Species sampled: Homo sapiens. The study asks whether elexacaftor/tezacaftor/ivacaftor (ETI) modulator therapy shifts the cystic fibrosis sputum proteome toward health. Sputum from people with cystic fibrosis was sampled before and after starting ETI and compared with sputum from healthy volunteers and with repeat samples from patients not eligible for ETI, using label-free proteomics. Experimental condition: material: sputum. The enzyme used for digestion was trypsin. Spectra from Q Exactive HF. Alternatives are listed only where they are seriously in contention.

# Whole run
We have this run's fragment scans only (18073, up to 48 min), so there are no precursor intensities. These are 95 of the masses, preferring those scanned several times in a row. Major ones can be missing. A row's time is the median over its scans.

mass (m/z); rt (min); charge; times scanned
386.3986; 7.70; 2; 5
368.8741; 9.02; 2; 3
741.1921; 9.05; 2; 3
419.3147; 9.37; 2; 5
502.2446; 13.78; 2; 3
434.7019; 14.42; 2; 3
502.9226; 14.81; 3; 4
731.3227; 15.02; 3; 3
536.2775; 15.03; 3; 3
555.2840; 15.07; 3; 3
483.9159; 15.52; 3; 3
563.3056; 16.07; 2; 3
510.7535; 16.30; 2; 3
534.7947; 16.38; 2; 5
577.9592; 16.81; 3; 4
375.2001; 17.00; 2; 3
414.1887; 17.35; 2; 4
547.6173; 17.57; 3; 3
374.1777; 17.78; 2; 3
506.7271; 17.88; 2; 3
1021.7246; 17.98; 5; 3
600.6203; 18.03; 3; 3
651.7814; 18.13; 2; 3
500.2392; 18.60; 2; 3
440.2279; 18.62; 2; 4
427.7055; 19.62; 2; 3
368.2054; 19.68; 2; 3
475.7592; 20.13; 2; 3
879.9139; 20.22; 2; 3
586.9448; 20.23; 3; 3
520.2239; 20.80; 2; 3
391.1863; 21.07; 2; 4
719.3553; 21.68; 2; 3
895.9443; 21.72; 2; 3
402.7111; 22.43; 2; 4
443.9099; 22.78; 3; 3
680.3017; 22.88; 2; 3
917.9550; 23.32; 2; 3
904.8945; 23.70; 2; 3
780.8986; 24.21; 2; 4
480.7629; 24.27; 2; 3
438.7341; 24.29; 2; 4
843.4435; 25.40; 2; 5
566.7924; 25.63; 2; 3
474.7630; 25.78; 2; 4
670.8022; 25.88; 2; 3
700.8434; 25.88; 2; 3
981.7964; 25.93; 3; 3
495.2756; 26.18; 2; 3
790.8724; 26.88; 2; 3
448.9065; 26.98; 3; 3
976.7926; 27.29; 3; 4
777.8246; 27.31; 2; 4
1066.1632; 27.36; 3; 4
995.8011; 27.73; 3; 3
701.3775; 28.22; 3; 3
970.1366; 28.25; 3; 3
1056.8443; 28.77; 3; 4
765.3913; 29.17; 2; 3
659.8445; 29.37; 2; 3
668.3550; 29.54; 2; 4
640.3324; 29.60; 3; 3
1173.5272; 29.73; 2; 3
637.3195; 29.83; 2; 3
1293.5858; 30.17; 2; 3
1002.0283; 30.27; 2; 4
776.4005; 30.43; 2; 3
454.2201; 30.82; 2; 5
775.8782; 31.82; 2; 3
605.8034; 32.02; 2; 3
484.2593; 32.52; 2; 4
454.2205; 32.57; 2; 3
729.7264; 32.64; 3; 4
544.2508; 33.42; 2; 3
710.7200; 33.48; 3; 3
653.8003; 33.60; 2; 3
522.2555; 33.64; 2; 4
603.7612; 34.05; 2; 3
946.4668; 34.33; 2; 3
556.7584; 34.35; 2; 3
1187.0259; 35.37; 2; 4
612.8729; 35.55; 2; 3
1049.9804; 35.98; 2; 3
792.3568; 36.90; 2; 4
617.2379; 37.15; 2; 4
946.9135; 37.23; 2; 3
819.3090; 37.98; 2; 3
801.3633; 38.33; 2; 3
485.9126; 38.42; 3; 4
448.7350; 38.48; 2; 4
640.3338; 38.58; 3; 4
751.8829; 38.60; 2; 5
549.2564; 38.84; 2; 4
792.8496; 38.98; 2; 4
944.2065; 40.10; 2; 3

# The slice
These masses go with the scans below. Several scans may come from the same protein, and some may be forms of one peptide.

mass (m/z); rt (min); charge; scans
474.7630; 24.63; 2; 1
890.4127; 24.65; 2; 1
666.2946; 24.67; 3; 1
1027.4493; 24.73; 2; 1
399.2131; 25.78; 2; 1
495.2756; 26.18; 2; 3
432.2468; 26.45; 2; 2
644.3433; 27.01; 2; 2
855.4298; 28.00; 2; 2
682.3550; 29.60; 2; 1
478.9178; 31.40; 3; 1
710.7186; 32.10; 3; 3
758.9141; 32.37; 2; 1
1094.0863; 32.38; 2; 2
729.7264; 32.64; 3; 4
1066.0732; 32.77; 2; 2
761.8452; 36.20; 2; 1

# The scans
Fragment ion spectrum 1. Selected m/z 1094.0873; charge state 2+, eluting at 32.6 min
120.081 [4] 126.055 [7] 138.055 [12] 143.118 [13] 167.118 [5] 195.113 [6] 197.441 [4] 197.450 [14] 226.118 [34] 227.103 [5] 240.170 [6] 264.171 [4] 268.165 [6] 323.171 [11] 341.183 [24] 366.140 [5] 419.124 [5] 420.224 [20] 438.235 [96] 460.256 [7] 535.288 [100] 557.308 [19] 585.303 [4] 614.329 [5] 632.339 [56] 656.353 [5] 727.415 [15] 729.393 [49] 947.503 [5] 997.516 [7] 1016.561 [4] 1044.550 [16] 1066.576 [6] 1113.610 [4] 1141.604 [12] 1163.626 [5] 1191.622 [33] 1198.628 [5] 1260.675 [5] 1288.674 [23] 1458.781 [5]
Proposed peptide: (cam)-IPPPPPAPYGPGIFPPPPPQP [possible, 45%]; something unlisted [possible, 55%]
From: Submaxillary gland androgen-regulated protein 3B (SMR3B, P02814), if the peptide is right
Matched peaks:
120.08,imm. F
143.12,a1
167.12,int PP-CO
195.11,int PP
226.12,y2-H2O
227.10,y2-NH3
240.17,a2
268.17,b2
323.17,y3-H2O
341.18,y3
420.22,y4-H2O
438.24,y4
460.26,int PPPPA
535.29,y5
557.31,int PPPPPA
585.30,int PYGPGI
614.33,int PPPPPQ
632.34,y6
727.42,b7
729.39,y7
1016.56,a10
1044.55,b10
1113.61,a11
1141.60,b11
1198.63,b12
1458.78,b14

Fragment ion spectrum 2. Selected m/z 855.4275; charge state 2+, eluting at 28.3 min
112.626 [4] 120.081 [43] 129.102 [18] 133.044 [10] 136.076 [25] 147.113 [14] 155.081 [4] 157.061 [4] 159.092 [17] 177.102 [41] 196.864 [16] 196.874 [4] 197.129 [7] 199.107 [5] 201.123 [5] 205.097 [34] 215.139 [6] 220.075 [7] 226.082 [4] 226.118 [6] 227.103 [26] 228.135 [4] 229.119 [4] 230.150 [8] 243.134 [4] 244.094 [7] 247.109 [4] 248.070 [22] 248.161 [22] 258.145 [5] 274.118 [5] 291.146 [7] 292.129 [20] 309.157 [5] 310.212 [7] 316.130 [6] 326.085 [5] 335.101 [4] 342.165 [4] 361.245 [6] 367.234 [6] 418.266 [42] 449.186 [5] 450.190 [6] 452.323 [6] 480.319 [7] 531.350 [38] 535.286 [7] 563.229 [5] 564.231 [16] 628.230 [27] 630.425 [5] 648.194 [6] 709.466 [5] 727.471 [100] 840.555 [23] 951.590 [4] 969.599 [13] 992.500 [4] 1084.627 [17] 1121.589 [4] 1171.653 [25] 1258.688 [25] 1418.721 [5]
Proposed peptide: GFSC(cam)SSDELPVLGLTK [confident, 99%]
From: Galectin-3-binding protein (LGALS3BP, Q08380)
Matched peaks:
120.08,imm. F
129.10,y1-H2O
133.04,imm. C(cam)
147.11,y1
177.10,a2
197.13,int PV
205.10,b2
215.14,int LT
220.08,int SC(cam)-CO
230.15,y2-H2O
243.13,int EL
248.07,int SC(cam)
248.16,y2
274.12,b3-H2O
292.13,b3
310.21,int LPV
335.10,int SC(cam)S
361.25,y3
367.23,int PVLG
418.27,y4
480.32,int PVLGL
531.35,y5
630.43,y6
709.47,y7-H2O
727.47,y7
840.56,y8
951.59,y9-H2O
969.60,y9
1084.63,y10
1171.65,y11
1258.69,y12
1418.72,y13

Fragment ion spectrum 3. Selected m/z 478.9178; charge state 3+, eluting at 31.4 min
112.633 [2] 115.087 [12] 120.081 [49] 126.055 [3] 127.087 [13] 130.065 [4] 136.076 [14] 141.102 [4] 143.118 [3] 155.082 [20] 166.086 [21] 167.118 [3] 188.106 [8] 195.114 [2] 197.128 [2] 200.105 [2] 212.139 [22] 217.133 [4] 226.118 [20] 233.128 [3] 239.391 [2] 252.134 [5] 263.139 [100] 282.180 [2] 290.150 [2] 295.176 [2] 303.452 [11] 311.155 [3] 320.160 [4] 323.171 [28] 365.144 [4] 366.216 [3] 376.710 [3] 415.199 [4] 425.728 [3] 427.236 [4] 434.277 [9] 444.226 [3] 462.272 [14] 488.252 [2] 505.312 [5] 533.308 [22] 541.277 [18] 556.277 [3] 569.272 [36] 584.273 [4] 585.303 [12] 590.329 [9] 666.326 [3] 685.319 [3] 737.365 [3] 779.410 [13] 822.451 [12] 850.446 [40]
Proposed peptide: GPYPPGPLAPPQPF [confident, 99%]
From: Submaxillary gland androgen-regulated protein 3B (SMR3B, P02814)
Matched peaks:
120.08,imm. F
127.09,a2
136.08,imm. Y
155.08,b2
166.09,y1
167.12,int PP-CO
195.11,int PP
226.12,int PQ
252.13,int PPG
263.14,y2
282.18,int PLA
290.15,a3
323.17,int PPQ
415.20,b4
462.27,int PPGPL
488.25,y4
533.31,int PPGPLA
541.28,a6
569.27,b6
585.30,y5
666.33,b7
779.41,b8
822.45,a9
850.45,b9

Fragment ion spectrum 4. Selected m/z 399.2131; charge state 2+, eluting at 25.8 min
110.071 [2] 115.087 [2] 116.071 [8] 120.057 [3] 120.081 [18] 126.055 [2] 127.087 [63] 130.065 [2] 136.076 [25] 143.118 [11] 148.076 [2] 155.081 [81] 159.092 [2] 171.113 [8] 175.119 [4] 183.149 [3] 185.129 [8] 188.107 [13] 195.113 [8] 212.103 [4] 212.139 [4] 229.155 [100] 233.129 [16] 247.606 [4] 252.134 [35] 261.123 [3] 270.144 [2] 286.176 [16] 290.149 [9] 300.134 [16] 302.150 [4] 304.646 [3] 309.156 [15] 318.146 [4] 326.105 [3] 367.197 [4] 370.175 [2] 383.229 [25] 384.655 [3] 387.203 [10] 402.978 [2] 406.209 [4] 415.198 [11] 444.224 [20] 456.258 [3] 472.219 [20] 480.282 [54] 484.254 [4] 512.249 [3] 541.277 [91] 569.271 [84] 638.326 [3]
Relative to scan 3, this peptide measures about 637.32 Da lighter. The peaks in common include that scan's b2, b4 and b6.
Proposed peptide: GPYPPGPL [probable, 95%]
From: Submaxillary gland androgen-regulated protein 3B (SMR3B, P02814) (or a close relative)
Matched peaks:
127.09,a2
136.08,imm. Y
155.08,b2
195.11,int PP
229.16,y2
233.13,int PY-CO
252.13,int PPG
261.12,int PY
286.18,y3
290.15,a3
300.13,b3-H2O
318.15,b3
383.23,y4
387.20,a4
415.20,b4
480.28,y5
484.25,a5
512.25,b5
541.28,a6
569.27,b6

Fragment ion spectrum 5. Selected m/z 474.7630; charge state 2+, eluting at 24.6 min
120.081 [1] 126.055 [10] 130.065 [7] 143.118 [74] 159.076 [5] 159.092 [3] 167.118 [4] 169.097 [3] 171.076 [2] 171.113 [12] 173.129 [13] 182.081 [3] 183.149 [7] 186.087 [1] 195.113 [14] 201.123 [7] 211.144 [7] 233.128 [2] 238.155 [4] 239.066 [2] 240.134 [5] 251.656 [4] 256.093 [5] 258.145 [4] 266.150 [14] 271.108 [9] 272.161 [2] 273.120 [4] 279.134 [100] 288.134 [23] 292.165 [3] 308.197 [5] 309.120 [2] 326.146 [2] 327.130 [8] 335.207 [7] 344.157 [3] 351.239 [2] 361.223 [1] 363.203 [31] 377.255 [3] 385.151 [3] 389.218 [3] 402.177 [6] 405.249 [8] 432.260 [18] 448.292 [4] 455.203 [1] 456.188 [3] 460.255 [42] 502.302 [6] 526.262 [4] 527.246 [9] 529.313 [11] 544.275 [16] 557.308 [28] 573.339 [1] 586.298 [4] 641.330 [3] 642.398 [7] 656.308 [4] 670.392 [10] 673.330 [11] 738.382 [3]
Proposed peptide: IPPPPPAPY [confident, 99%]
From: Submaxillary gland androgen-regulated protein 3B (SMR3B, P02814)
Matched peaks:
182.08,y1
183.15,a2
211.14,b2
266.15,int PPA
279.13,y2
292.17,int PPP
308.20,b3
363.20,int PPPA
377.26,a4
389.22,int PPPP
405.25,b4
460.26,int PPPPA
502.30,b5
544.28,y5
557.31,int PPPPPA
641.33,y6
642.40,a7
670.39,b7
738.38,y7

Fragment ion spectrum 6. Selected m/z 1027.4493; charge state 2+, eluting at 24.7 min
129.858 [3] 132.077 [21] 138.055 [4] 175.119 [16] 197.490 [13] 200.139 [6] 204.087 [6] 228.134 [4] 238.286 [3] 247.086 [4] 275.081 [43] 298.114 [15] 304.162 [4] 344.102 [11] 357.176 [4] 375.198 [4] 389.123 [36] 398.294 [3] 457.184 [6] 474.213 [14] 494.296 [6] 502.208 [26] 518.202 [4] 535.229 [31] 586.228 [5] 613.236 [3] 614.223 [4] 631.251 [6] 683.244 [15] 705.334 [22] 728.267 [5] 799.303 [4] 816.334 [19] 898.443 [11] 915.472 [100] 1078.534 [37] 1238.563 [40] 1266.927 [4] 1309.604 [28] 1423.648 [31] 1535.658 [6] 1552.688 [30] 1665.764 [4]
Proposed peptide: (cam)-GC(cam)NIENAC(cam)YPLGIC(cam)AER [likely, 80%]; something unlisted [unlikely, 20%]
From: Cytidine deaminase (CDA, P32320), if the peptide is right
Matched peaks:
175.12,y1
200.14,int NI-CO
228.13,int NI
247.09,a2
275.08,b2
304.16,y2
357.18,int NIE
375.20,y3
389.12,b3
474.21,a4
502.21,b4
518.20,y4-NH3
535.23,y4
613.24,b5-H2O
614.22,b5-NH3
631.25,b5
705.33,y6
728.27,b6-NH3
799.30,b7-NH3
816.33,b7
898.44,y8-NH3
915.47,y8
1078.53,y9
1238.56,y10
1309.60,y11
1423.65,y12
1535.66,y13-NH3
1552.69,y13
1665.76,y14

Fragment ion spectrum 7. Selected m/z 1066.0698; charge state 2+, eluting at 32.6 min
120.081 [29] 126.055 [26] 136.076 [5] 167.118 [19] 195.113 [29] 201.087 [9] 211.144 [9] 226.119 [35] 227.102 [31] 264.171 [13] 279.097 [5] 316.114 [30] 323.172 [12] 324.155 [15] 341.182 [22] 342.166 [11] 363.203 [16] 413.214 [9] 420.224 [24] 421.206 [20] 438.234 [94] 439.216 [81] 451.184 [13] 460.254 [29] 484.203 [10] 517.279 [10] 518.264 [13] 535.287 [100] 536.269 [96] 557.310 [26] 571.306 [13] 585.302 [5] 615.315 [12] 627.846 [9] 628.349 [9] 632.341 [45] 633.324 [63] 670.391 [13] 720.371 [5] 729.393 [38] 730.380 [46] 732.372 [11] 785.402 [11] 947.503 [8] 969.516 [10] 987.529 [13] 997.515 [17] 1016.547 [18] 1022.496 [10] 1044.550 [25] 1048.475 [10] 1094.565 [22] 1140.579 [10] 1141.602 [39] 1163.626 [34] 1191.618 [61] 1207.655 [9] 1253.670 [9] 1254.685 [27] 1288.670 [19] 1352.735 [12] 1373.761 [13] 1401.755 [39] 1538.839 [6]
Proposed peptide: IPPPPPAPYGPGIFPPPPPQP via the M+1 peak [probable, 85%]; something unlisted [unlikely, 15%]
From: Submaxillary gland androgen-regulated protein 3B (SMR3B, P02814)
Matched peaks:
120.08,imm. F
136.08,imm. Y
211.14,b2
226.12,y2-H2O
227.10,y2-NH3
323.17,y3-H2O
324.16,y3-NH3
341.18,y3
363.20,int PPPA
420.22,y4-H2O
421.21,y4-NH3
438.23,y4
460.25,int PPPPA
517.28,int PPPPQ
518.26,y5-NH3
535.29,y5
557.31,int PPPPPA
585.30,int PYGPGI
615.32,y6-NH3
632.34,y6
670.39,b7
729.39,y7
969.52,b10-H2O
987.53,b10
1141.60,b12
1254.69,b13
1373.76,a14
1401.76,b14

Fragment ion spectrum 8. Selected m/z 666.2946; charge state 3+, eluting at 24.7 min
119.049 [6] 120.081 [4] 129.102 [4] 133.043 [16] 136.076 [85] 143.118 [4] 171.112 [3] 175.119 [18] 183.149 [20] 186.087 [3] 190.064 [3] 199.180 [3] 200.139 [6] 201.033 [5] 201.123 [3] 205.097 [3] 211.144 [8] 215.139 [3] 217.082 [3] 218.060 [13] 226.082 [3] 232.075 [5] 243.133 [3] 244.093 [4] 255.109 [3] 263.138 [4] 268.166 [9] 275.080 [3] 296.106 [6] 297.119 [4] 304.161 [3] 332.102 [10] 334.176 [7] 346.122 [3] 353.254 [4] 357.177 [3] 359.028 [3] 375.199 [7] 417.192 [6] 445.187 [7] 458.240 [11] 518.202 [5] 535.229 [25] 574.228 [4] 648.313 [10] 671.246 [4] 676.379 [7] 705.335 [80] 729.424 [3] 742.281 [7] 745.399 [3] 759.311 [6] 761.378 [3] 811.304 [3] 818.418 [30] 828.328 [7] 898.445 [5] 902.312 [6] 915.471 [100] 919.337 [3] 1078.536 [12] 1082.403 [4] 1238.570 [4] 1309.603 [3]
Proposed peptide: GC(cam)NIENAC(cam)YPLGIC(cam)AER [confident, 99%]
From: Cytidine deaminase (CDA, P32320)
Matched peaks:
133.04,imm. C(cam)
136.08,imm. Y
143.12,int LG-CO
171.11,int LG
175.12,y1
183.15,int PL-CO
186.09,int NA
190.06,a2
211.14,int PL
215.14,int IE-CO
218.06,b2
226.08,int EN-H2O
232.08,int AC(cam)
243.13,int IE
244.09,int EN
268.17,int PLG
275.08,int C(cam)N
304.16,y2
332.10,b3
357.18,int NIE
375.20,y3
417.19,a4
445.19,b4
458.24,y8++
518.20,y4-NH3
535.23,y4
574.23,b5
648.31,y5
671.25,b6-NH3
705.34,y6
742.28,b7-NH3
759.31,b7
818.42,y7
898.45,y8-NH3
902.31,b8-NH3
915.47,y8
919.34,b8
1078.54,y9
1082.40,b9
1238.57,y10
1309.60,y11

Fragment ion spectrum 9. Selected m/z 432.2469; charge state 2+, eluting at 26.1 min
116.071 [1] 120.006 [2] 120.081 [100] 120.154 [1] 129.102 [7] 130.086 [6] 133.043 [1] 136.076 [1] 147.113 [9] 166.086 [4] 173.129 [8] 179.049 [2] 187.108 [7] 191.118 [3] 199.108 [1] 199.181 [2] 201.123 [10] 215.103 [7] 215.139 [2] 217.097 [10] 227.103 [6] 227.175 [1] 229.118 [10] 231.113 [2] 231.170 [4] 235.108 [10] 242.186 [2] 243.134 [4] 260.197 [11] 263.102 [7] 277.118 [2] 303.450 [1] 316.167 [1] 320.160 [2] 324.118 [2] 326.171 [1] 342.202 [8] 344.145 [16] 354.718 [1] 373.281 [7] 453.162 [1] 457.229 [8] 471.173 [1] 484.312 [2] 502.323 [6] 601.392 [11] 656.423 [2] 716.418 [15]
Proposed peptide: FDVELLK [confident, 99%]
From: Peptidyl-prolyl cis-trans isomerase FKBP1A (FKBP1A, P62942) (or a close relative)
Matched peaks:
120.08,imm. F
129.10,y1-H2O
130.09,y1-NH3
147.11,y1
187.11,int DV-CO
199.18,int LL-CO
201.12,int VE-CO
215.10,int DV
215.14,int EL-CO
227.18,int LL
229.12,int VE
235.11,a2
242.19,y2-H2O
243.13,int EL
260.20,y2
263.10,b2
342.20,int VEL
344.15,int DVE
373.28,y3
457.23,int DVEL
484.31,y4-H2O
502.32,y4
601.39,y5
716.42,y6

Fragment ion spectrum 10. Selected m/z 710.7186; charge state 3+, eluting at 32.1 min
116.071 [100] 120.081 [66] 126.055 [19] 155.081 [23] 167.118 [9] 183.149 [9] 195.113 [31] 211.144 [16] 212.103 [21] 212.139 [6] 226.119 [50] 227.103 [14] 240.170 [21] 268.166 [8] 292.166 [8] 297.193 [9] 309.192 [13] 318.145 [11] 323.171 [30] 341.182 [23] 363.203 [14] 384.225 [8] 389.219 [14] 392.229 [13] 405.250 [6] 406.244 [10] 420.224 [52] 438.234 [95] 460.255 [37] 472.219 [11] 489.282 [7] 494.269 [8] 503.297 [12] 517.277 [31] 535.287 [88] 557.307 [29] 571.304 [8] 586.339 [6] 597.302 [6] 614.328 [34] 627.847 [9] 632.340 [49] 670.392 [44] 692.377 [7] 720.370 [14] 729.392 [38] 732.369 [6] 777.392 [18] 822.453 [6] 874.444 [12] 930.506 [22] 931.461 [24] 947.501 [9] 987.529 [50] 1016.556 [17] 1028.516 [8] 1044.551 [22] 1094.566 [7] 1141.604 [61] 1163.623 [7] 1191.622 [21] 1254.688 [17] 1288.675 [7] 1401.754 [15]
Relative to scan 5, this peptide measures about 1181.62 Da heavier. Shared peaks include that scan's b2, b4 and b7.
Proposed peptide: IPPPPPAPYGPGIFPPPPPQP [confident, 99%]
From: Submaxillary gland androgen-regulated protein 3B (SMR3B, P02814)
Matched peaks:
116.07,y1
120.08,imm. F
155.08,int GP
167.12,int PP-CO
183.15,a2
195.11,int PP
211.14,b2
212.10,int GPG
226.12,y2-H2O
227.10,y2-NH3
268.17,int PGI
292.17,int PPP
318.15,int PYG
323.17,y3-H2O
341.18,y3
363.20,int PPPA
389.22,int PPPP
405.25,b4
420.22,y4-H2O
438.23,y4
460.26,int PPPPA
472.22,int PYGPG
517.28,int PPPPQ
535.29,y5
557.31,int PPPPPA
614.33,int PPPPPQ
632.34,y6
670.39,b7
729.39,y7
930.51,b9
987.53,b10
1141.60,b12
1254.69,b13
1401.75,b14

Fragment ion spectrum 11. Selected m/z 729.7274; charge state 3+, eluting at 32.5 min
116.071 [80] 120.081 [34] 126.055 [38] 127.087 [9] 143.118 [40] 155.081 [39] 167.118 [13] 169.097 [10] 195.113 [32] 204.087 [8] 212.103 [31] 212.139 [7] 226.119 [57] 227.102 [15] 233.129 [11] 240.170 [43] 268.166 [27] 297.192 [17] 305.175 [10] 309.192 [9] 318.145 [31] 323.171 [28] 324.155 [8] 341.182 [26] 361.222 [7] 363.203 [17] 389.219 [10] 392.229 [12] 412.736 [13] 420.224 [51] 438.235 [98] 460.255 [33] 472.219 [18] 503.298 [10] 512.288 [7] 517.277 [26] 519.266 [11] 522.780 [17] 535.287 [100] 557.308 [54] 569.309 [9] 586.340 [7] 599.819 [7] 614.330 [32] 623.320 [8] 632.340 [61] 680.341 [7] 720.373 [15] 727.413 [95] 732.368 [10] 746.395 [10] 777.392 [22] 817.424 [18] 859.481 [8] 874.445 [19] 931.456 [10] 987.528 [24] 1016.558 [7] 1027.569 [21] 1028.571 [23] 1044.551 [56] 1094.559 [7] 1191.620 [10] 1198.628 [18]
Compared with scan 10, this peptide measures about 57.03 Da heavier. Shared peaks include scan 10's y1, y3, y4, y5 and y6. Moved by the same mass: scan 10's b2 to 268.17, b7 to 727.41, b9 to 987.53, b10 to 1044.55, b12 to 1198.63.
Proposed peptide: (cam)-IPPPPPAPYGPGIFPPPPPQP [possible, 55%]; something unlisted [possible, 45%]
From: Submaxillary gland androgen-regulated protein 3B (SMR3B, P02814), if the peptide is right
Matched peaks:
116.07,y1
120.08,imm. F
127.09,int GP-CO
143.12,a1
155.08,int GP
167.12,int PP-CO
169.10,int PA
195.11,int PP
212.10,int GPG
226.12,y2-H2O
227.10,y2-NH3
240.17,a2
268.17,b2
318.15,int PYG
323.17,y3-H2O
324.16,y3-NH3
341.18,y3
363.20,int PPPA
389.22,int PPPP
420.22,y4-H2O
438.24,y4
460.26,int PPPPA
472.22,int PYGPG
512.29,int PGIFP
517.28,int PPPPQ
535.29,y5
557.31,int PPPPPA
614.33,int PPPPPQ
623.32,int PPPAPY
632.34,y6
727.41,b7
987.53,b9
1016.56,a10
1044.55,b10
1198.63,b12

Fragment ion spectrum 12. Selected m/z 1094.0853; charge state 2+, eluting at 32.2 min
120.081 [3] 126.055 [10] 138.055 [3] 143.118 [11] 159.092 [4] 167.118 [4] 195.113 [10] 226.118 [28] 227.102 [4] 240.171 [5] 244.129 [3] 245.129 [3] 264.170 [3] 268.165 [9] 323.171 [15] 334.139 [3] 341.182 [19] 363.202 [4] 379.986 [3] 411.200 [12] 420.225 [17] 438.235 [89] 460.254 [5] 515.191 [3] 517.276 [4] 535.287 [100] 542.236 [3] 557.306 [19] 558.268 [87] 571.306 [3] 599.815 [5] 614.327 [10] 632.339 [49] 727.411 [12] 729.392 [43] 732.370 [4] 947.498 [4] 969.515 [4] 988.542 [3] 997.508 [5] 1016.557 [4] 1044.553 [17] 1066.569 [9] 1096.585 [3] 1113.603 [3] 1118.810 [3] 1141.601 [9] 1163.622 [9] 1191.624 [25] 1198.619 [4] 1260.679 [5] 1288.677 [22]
Against scan 10, the neutral mass is about 57.02 Da heavier. Recurring here: that scan's y3, y4, y5, y6 and y7. Shifted by that mass: that scan's b2 to 268.17, b7 to 727.41, b10 to 1044.55, b12 to 1198.62.
Proposed peptide: (cam)-IPPPPPAPYGPGIFPPPPPQP [likely, 70%]; something unlisted [unlikely, 30%]
From: Submaxillary gland androgen-regulated protein 3B (SMR3B, P02814), if the peptide is right
Matched peaks:
120.08,imm. F
143.12,a1
167.12,int PP-CO
195.11,int PP
226.12,y2-H2O
227.10,y2-NH3
240.17,a2
244.13,y2
245.13,int FP
268.17,b2
323.17,y3-H2O
341.18,y3
363.20,int PPPA
420.23,y4-H2O
438.24,y4
460.25,int PPPPA
517.28,int PPPPQ
535.29,y5
557.31,int PPPPPA
614.33,int PPPPPQ
632.34,y6
727.41,b7
729.39,y7
969.52,b9-H2O
1016.56,a10
1044.55,b10
1113.60,a11
1141.60,b11
1198.62,b12

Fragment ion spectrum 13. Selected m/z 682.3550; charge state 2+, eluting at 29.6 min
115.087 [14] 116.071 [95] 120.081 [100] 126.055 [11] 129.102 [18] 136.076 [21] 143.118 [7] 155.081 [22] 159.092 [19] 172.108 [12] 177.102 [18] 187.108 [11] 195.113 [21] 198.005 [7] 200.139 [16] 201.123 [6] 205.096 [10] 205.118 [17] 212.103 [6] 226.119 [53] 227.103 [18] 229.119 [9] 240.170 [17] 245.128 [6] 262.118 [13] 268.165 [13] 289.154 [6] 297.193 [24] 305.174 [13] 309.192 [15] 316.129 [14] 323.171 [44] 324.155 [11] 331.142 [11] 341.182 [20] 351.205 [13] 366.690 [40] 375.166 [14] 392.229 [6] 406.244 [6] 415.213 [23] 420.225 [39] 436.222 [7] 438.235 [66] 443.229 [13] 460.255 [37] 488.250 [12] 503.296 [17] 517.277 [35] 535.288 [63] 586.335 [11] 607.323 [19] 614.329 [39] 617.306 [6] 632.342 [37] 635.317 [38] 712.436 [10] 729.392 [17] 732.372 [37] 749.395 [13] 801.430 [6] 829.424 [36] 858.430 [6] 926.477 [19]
Relative to scan 10, this peptide measures about 766.44 Da lighter. The peaks in common include scan 10's y1, y3, y4, y5, y6 and y7. Shifted by that mass: scan 10's b12 to 375.17 (b4 here), b13 to 488.25 (b5 here), b14 to 635.32 (b6 here).
Proposed peptide: YGPGIFPPPPPQP [confident, 99%]
From: Submaxillary gland androgen-regulated protein 3B (SMR3B, P02814)
Matched peaks:
116.07,y1
120.08,imm. F
136.08,imm. Y
155.08,int GP
195.11,int PP
212.10,int GPG
226.12,y2-H2O
227.10,y2-NH3
245.13,int FP
268.17,int PGI
323.17,y3-H2O
324.16,y3-NH3
341.18,y3
375.17,b4
420.23,y4-H2O
438.24,y4
460.26,a5
488.25,b5
517.28,int PPPPQ
535.29,y5
607.32,a6
614.33,int PPPPPQ
617.31,b6-H2O
632.34,y6
635.32,b6
729.39,y7
732.37,b7
801.43,a8
829.42,b8
926.48,b9

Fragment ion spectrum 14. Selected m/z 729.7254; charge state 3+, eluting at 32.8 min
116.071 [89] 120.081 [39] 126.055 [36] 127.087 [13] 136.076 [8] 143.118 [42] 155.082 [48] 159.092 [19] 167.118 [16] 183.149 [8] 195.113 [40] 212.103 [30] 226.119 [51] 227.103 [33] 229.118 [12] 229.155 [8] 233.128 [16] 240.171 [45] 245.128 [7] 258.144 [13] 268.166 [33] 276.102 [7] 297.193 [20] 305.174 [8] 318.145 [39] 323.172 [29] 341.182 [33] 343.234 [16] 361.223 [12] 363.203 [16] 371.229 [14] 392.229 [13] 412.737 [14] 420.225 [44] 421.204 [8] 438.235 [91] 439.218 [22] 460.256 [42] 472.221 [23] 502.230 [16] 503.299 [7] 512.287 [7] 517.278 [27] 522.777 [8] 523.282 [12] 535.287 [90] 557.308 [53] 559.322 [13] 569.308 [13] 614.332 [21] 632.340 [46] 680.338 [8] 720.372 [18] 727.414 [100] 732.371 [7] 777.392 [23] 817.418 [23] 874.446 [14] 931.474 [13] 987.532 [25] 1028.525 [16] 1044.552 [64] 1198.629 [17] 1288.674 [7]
Relative to scan 10, this peptide measures about 57.02 Da heavier. Recurring here: scan 10's y1, y3, y4, y5 and y6. Shifted by that mass: that scan's b2 to 268.17, b7 to 727.41, b9 to 987.53, b10 to 1044.55, b12 to 1198.63.
Proposed peptide: (cam)-IPPPPPAPYGPGIFPPPPPQP [possible, 55%]; something unlisted [possible, 45%]
From: Submaxillary gland androgen-regulated protein 3B (SMR3B, P02814), if the peptide is right
Matched peaks:
116.07,y1
120.08,imm. F
127.09,int GP-CO
136.08,imm. Y
143.12,a1
155.08,int GP
167.12,int PP-CO
195.11,int PP
212.10,int GPG
226.12,y2-H2O
227.10,y2-NH3
240.17,a2
245.13,int FP
268.17,b2
318.15,int PYG
323.17,y3-H2O
341.18,y3
363.20,int PPPA
420.23,y4-H2O
421.20,y4-NH3
438.24,y4
460.26,int PPPPA
472.22,int PYGPG
512.29,int PGIFP
517.28,int PPPPQ
535.29,y5
557.31,int PPPPPA
559.32,b5
614.33,int PPPPPQ
632.34,y6
727.41,b7
987.53,b9
1044.55,b10
1198.63,b12

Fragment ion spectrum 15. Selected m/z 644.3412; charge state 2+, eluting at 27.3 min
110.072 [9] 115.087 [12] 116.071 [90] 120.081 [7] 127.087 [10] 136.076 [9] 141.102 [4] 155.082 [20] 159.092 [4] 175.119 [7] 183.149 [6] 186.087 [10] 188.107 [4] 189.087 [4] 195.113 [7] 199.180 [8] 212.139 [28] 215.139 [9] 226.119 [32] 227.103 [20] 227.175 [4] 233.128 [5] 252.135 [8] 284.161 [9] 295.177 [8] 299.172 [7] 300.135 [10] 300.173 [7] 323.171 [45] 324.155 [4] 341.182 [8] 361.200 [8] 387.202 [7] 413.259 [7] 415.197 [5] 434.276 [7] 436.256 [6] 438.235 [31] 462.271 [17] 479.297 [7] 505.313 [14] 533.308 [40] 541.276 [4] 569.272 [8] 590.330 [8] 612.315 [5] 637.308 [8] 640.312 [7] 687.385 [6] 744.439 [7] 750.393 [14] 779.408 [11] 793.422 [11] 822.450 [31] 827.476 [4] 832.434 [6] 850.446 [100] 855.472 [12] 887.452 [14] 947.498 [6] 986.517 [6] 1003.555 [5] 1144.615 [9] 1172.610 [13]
Against scan 3, the neutral mass is about 147.06 Da lighter. The peaks in common include scan 3's b2, b4, b6, b8 and b9. Shifted by that mass: scan 3's y2 to 116.07 (y1 here), y4 to 341.18 (y3 here), y5 to 438.24 (y4 here).
Proposed peptide: GPYPPGPLAPPQP [confident, 99%]
From: Submaxillary gland androgen-regulated protein 3B (SMR3B, P02814)
Matched peaks:
116.07,y1
127.09,a2
136.08,imm. Y
155.08,b2
195.11,int PP
226.12,y2-H2O
227.10,y2-NH3
252.14,int PPG
300.14,b3-H2O
323.17,y3-H2O
324.16,y3-NH3
341.18,y3
387.20,a4
415.20,b4
436.26,int PGPLA
438.24,y4
462.27,int PPGPL
533.31,int PPGPLA
541.28,a6
569.27,b6
779.41,b8
822.45,a9
832.43,b9-H2O
850.45,b9
947.50,b10
1144.62,a12
1172.61,b12

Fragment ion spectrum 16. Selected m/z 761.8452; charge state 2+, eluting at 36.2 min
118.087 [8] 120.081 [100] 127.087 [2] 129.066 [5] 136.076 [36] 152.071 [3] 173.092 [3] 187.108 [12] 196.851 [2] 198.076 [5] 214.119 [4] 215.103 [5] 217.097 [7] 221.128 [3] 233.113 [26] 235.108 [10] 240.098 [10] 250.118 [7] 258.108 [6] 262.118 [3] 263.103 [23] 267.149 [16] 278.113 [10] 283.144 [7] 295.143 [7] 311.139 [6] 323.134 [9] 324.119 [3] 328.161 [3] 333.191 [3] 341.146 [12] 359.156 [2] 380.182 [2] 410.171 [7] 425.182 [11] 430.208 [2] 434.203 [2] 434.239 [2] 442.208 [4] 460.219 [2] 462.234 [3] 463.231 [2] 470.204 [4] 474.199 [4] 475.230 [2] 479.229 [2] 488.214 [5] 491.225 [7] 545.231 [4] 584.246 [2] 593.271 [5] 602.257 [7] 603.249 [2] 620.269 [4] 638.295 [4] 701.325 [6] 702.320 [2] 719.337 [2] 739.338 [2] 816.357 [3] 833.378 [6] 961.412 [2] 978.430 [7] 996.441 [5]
Proposed peptide: EQTFGGVNYFFDV [confident, 99%]
From: Cystatin-S (CST4, P01036)
Matched peaks:
118.09,y1
120.08,imm. F
136.08,imm. Y
214.12,int VN
215.10,y2-H2O
233.11,y2
235.11,int FD-CO
240.10,b2-H2O
250.12,int NY-CO
258.11,b2
262.12,int FGG
263.10,int FD
267.15,int FF-CO
278.11,int NY
283.14,int YF-CO
295.14,int FF
311.14,int YF
328.16,int GGVN
341.15,b3-H2O
359.16,b3
380.18,y3
410.17,int FFD
425.18,int NYF
434.20,int QTFG
488.21,b4-H2O
545.23,b5-H2O
602.26,b6-H2O
620.27,b6
701.33,b7-H2O
719.34,b7
816.36,b8-NH3
833.38,b8
978.43,b9-H2O
996.44,b9

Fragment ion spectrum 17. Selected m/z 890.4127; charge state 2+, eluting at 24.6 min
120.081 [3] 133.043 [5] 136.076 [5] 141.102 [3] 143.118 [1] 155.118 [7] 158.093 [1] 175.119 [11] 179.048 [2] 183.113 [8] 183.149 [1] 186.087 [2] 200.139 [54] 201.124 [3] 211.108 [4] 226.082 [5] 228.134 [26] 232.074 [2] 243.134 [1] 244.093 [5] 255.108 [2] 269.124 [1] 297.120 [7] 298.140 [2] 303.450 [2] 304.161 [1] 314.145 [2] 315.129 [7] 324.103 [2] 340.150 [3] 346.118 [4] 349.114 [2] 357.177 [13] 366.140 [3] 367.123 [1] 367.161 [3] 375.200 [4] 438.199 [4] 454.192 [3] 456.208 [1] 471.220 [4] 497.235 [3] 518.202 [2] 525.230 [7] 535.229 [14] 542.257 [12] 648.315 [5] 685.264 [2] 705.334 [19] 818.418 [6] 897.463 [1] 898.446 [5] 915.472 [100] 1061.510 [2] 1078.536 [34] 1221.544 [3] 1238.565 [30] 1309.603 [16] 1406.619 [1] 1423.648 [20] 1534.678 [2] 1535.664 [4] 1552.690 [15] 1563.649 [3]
Against scan 8, this peptide measures about 217.05 Da lighter. The peaks in common include scan 8's y4, y5, y6, y7, y8, y9, y10 and y11. Shifted by that mass: scan 8's b4 to 228.13 (b2 here), b5 to 357.18 (b3 here), b7 to 542.26 (b5 here).
Proposed peptide: NIENAC(cam)YPLGIC(cam)AER [confident, 99%]
From: Cytidine deaminase (CDA, P32320)
Matched peaks:
133.04,imm. C(cam)
136.08,imm. Y
158.09,y1-NH3
175.12,y1
186.09,int NA
200.14,a2
211.11,b2-NH3
226.08,int EN-H2O
228.13,b2
232.07,int AC(cam)
243.13,int IE
244.09,int EN
297.12,int ENA-H2O
304.16,y2
315.13,int ENA
324.10,int C(cam)Y
340.15,b3-NH3
346.12,int NAC(cam)
357.18,b3
375.20,y3
454.19,b4-NH3
471.22,b4
518.20,y4-NH3
525.23,b5-NH3
535.23,y4
542.26,b5
648.32,y5
685.26,b6-NH3
705.33,y6
818.42,y7
897.46,y8-H2O
898.45,y8-NH3
915.47,y8
1061.51,y9-NH3
1078.54,y9
1221.54,y10-NH3
1238.57,y10
1309.60,y11
1406.62,y12-NH3
1423.65,y12
1534.68,y13-H2O
1535.66,y13-NH3
1552.69,y13

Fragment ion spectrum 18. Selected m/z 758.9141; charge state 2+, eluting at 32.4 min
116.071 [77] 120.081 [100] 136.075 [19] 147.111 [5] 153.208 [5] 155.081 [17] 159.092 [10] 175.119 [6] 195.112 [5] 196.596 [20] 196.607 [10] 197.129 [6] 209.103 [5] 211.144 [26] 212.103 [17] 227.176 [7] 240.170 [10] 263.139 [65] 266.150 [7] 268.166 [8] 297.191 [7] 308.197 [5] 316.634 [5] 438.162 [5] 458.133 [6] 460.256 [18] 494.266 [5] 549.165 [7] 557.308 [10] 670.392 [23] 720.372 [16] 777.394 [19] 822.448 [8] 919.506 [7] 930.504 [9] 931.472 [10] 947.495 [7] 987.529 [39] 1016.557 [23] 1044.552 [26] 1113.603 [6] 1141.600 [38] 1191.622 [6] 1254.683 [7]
Relative to scan 5, this peptide measures about 568.30 Da heavier. Recurring here: that scan's b2, b3 and b7.
Proposed peptide: IPPPPPAPYGPGIFP [confident, 99%]
From: Submaxillary gland androgen-regulated protein 3B (SMR3B, P02814)
Matched peaks:
116.07,y1
120.08,imm. F
136.08,imm. Y
155.08,int GP
195.11,int PP
211.14,b2
212.10,int GPG
263.14,y2
266.15,int PPA
268.17,int PGI
308.20,b3
460.26,int PPPPA
557.31,int PPPPPA
670.39,b7
930.50,b9
987.53,b10
1113.60,a12
1141.60,b12
1254.68,b13

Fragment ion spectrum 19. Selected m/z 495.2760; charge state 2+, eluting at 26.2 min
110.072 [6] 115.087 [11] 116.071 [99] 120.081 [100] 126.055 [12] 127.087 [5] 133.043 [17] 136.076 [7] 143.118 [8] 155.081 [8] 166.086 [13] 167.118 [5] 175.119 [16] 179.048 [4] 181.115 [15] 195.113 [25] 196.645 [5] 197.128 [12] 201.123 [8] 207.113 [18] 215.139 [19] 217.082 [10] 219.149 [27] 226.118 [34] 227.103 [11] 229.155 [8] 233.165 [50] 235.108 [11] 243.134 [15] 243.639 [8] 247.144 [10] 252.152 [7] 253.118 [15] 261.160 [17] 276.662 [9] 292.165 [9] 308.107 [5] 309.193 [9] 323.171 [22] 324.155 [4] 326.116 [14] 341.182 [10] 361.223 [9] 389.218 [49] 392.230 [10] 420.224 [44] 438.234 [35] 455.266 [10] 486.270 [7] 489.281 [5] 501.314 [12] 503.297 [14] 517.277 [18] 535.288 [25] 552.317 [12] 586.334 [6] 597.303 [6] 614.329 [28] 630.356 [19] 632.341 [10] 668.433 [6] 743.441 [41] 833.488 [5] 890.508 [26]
Against scan 13, the neutral mass is about 374.16 Da lighter. The peaks in common include scan 13's y1, y3, y4, y5 and y6. Moved by the same mass: scan 13's b6 to 261.16 (b2 here), b8 to 455.27 (b4 here), b9 to 552.32 (b5 here).
Proposed peptide: IFPPPPPQP [confident, 99%]
From: Submaxillary gland androgen-regulated protein 3B (SMR3B, P02814)
Matched peaks:
116.07,y1
120.08,imm. F
226.12,y2-H2O
227.10,y2-NH3
233.17,a2
261.16,b2
292.17,int PPP
323.17,y3-H2O
324.16,y3-NH3
341.18,y3
389.22,int PPPP
420.22,y4-H2O
438.23,y4
455.27,b4
486.27,parent-H2O++
517.28,int PPPPQ
535.29,y5
552.32,b5
614.33,int PPPPPQ
632.34,y6

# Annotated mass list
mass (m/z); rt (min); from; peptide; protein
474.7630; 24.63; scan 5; IPPPPPAPY; SMR3B
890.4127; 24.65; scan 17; NIENAC(cam)YPLGIC(cam)AER; CDA
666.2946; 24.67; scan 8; GC(cam)NIENAC(cam)YPLGIC(cam)AER; CDA
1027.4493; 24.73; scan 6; (cam)-GC(cam)NIENAC(cam)YPLGIC(cam)AER (uncertain); CDA, if the peptide is right
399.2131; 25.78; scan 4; GPYPPGPL; SMR3B (or a close relative)
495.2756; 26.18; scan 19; IFPPPPPQP; SMR3B
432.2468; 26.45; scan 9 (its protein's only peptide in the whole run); FDVELLK; FKBP1A (or a close relative) (rests on one peptide)
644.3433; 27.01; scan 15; GPYPPGPLAPPQP; SMR3B
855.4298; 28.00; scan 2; GFSC(cam)SSDELPVLGLTK; LGALS3BP
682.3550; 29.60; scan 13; YGPGIFPPPPPQP; SMR3B
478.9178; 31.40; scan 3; GPYPPGPLAPPQPF; SMR3B
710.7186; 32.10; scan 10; IPPPPPAPYGPGIFPPPPPQP; SMR3B
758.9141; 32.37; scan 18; IPPPPPAPYGPGIFP; SMR3B
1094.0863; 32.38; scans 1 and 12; (cam)-IPPPPPAPYGPGIFPPPPPQP (uncertain); SMR3B, if the peptide is right
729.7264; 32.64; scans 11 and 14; (cam)-IPPPPPAPYGPGIFPPPPPQP (uncertain); SMR3B, if the peptide is right
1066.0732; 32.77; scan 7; IPPPPPAPYGPGIFPPPPPQP via the M+1 peak; SMR3B
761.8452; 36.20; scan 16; EQTFGGVNYFFDV; CST4

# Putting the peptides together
- Scans 3, 4, 5, 7, 10, 13, 15, 18 and 19: 8 peptides of Submaxillary gland androgen-regulated protein 3B (SMR3B, P02814). These scans cover residues 28-41 and 59-79 of its 79 residues. 1 of the peptides could also come from a close relative. Scans 1, 11, 12 and 14 may belong here too.
- Scans 8 and 17: 2 peptides of Cytidine deaminase (CDA, P32320). These scans cover residues 52-68 of its 146 residues. Scan 6 may belong here too.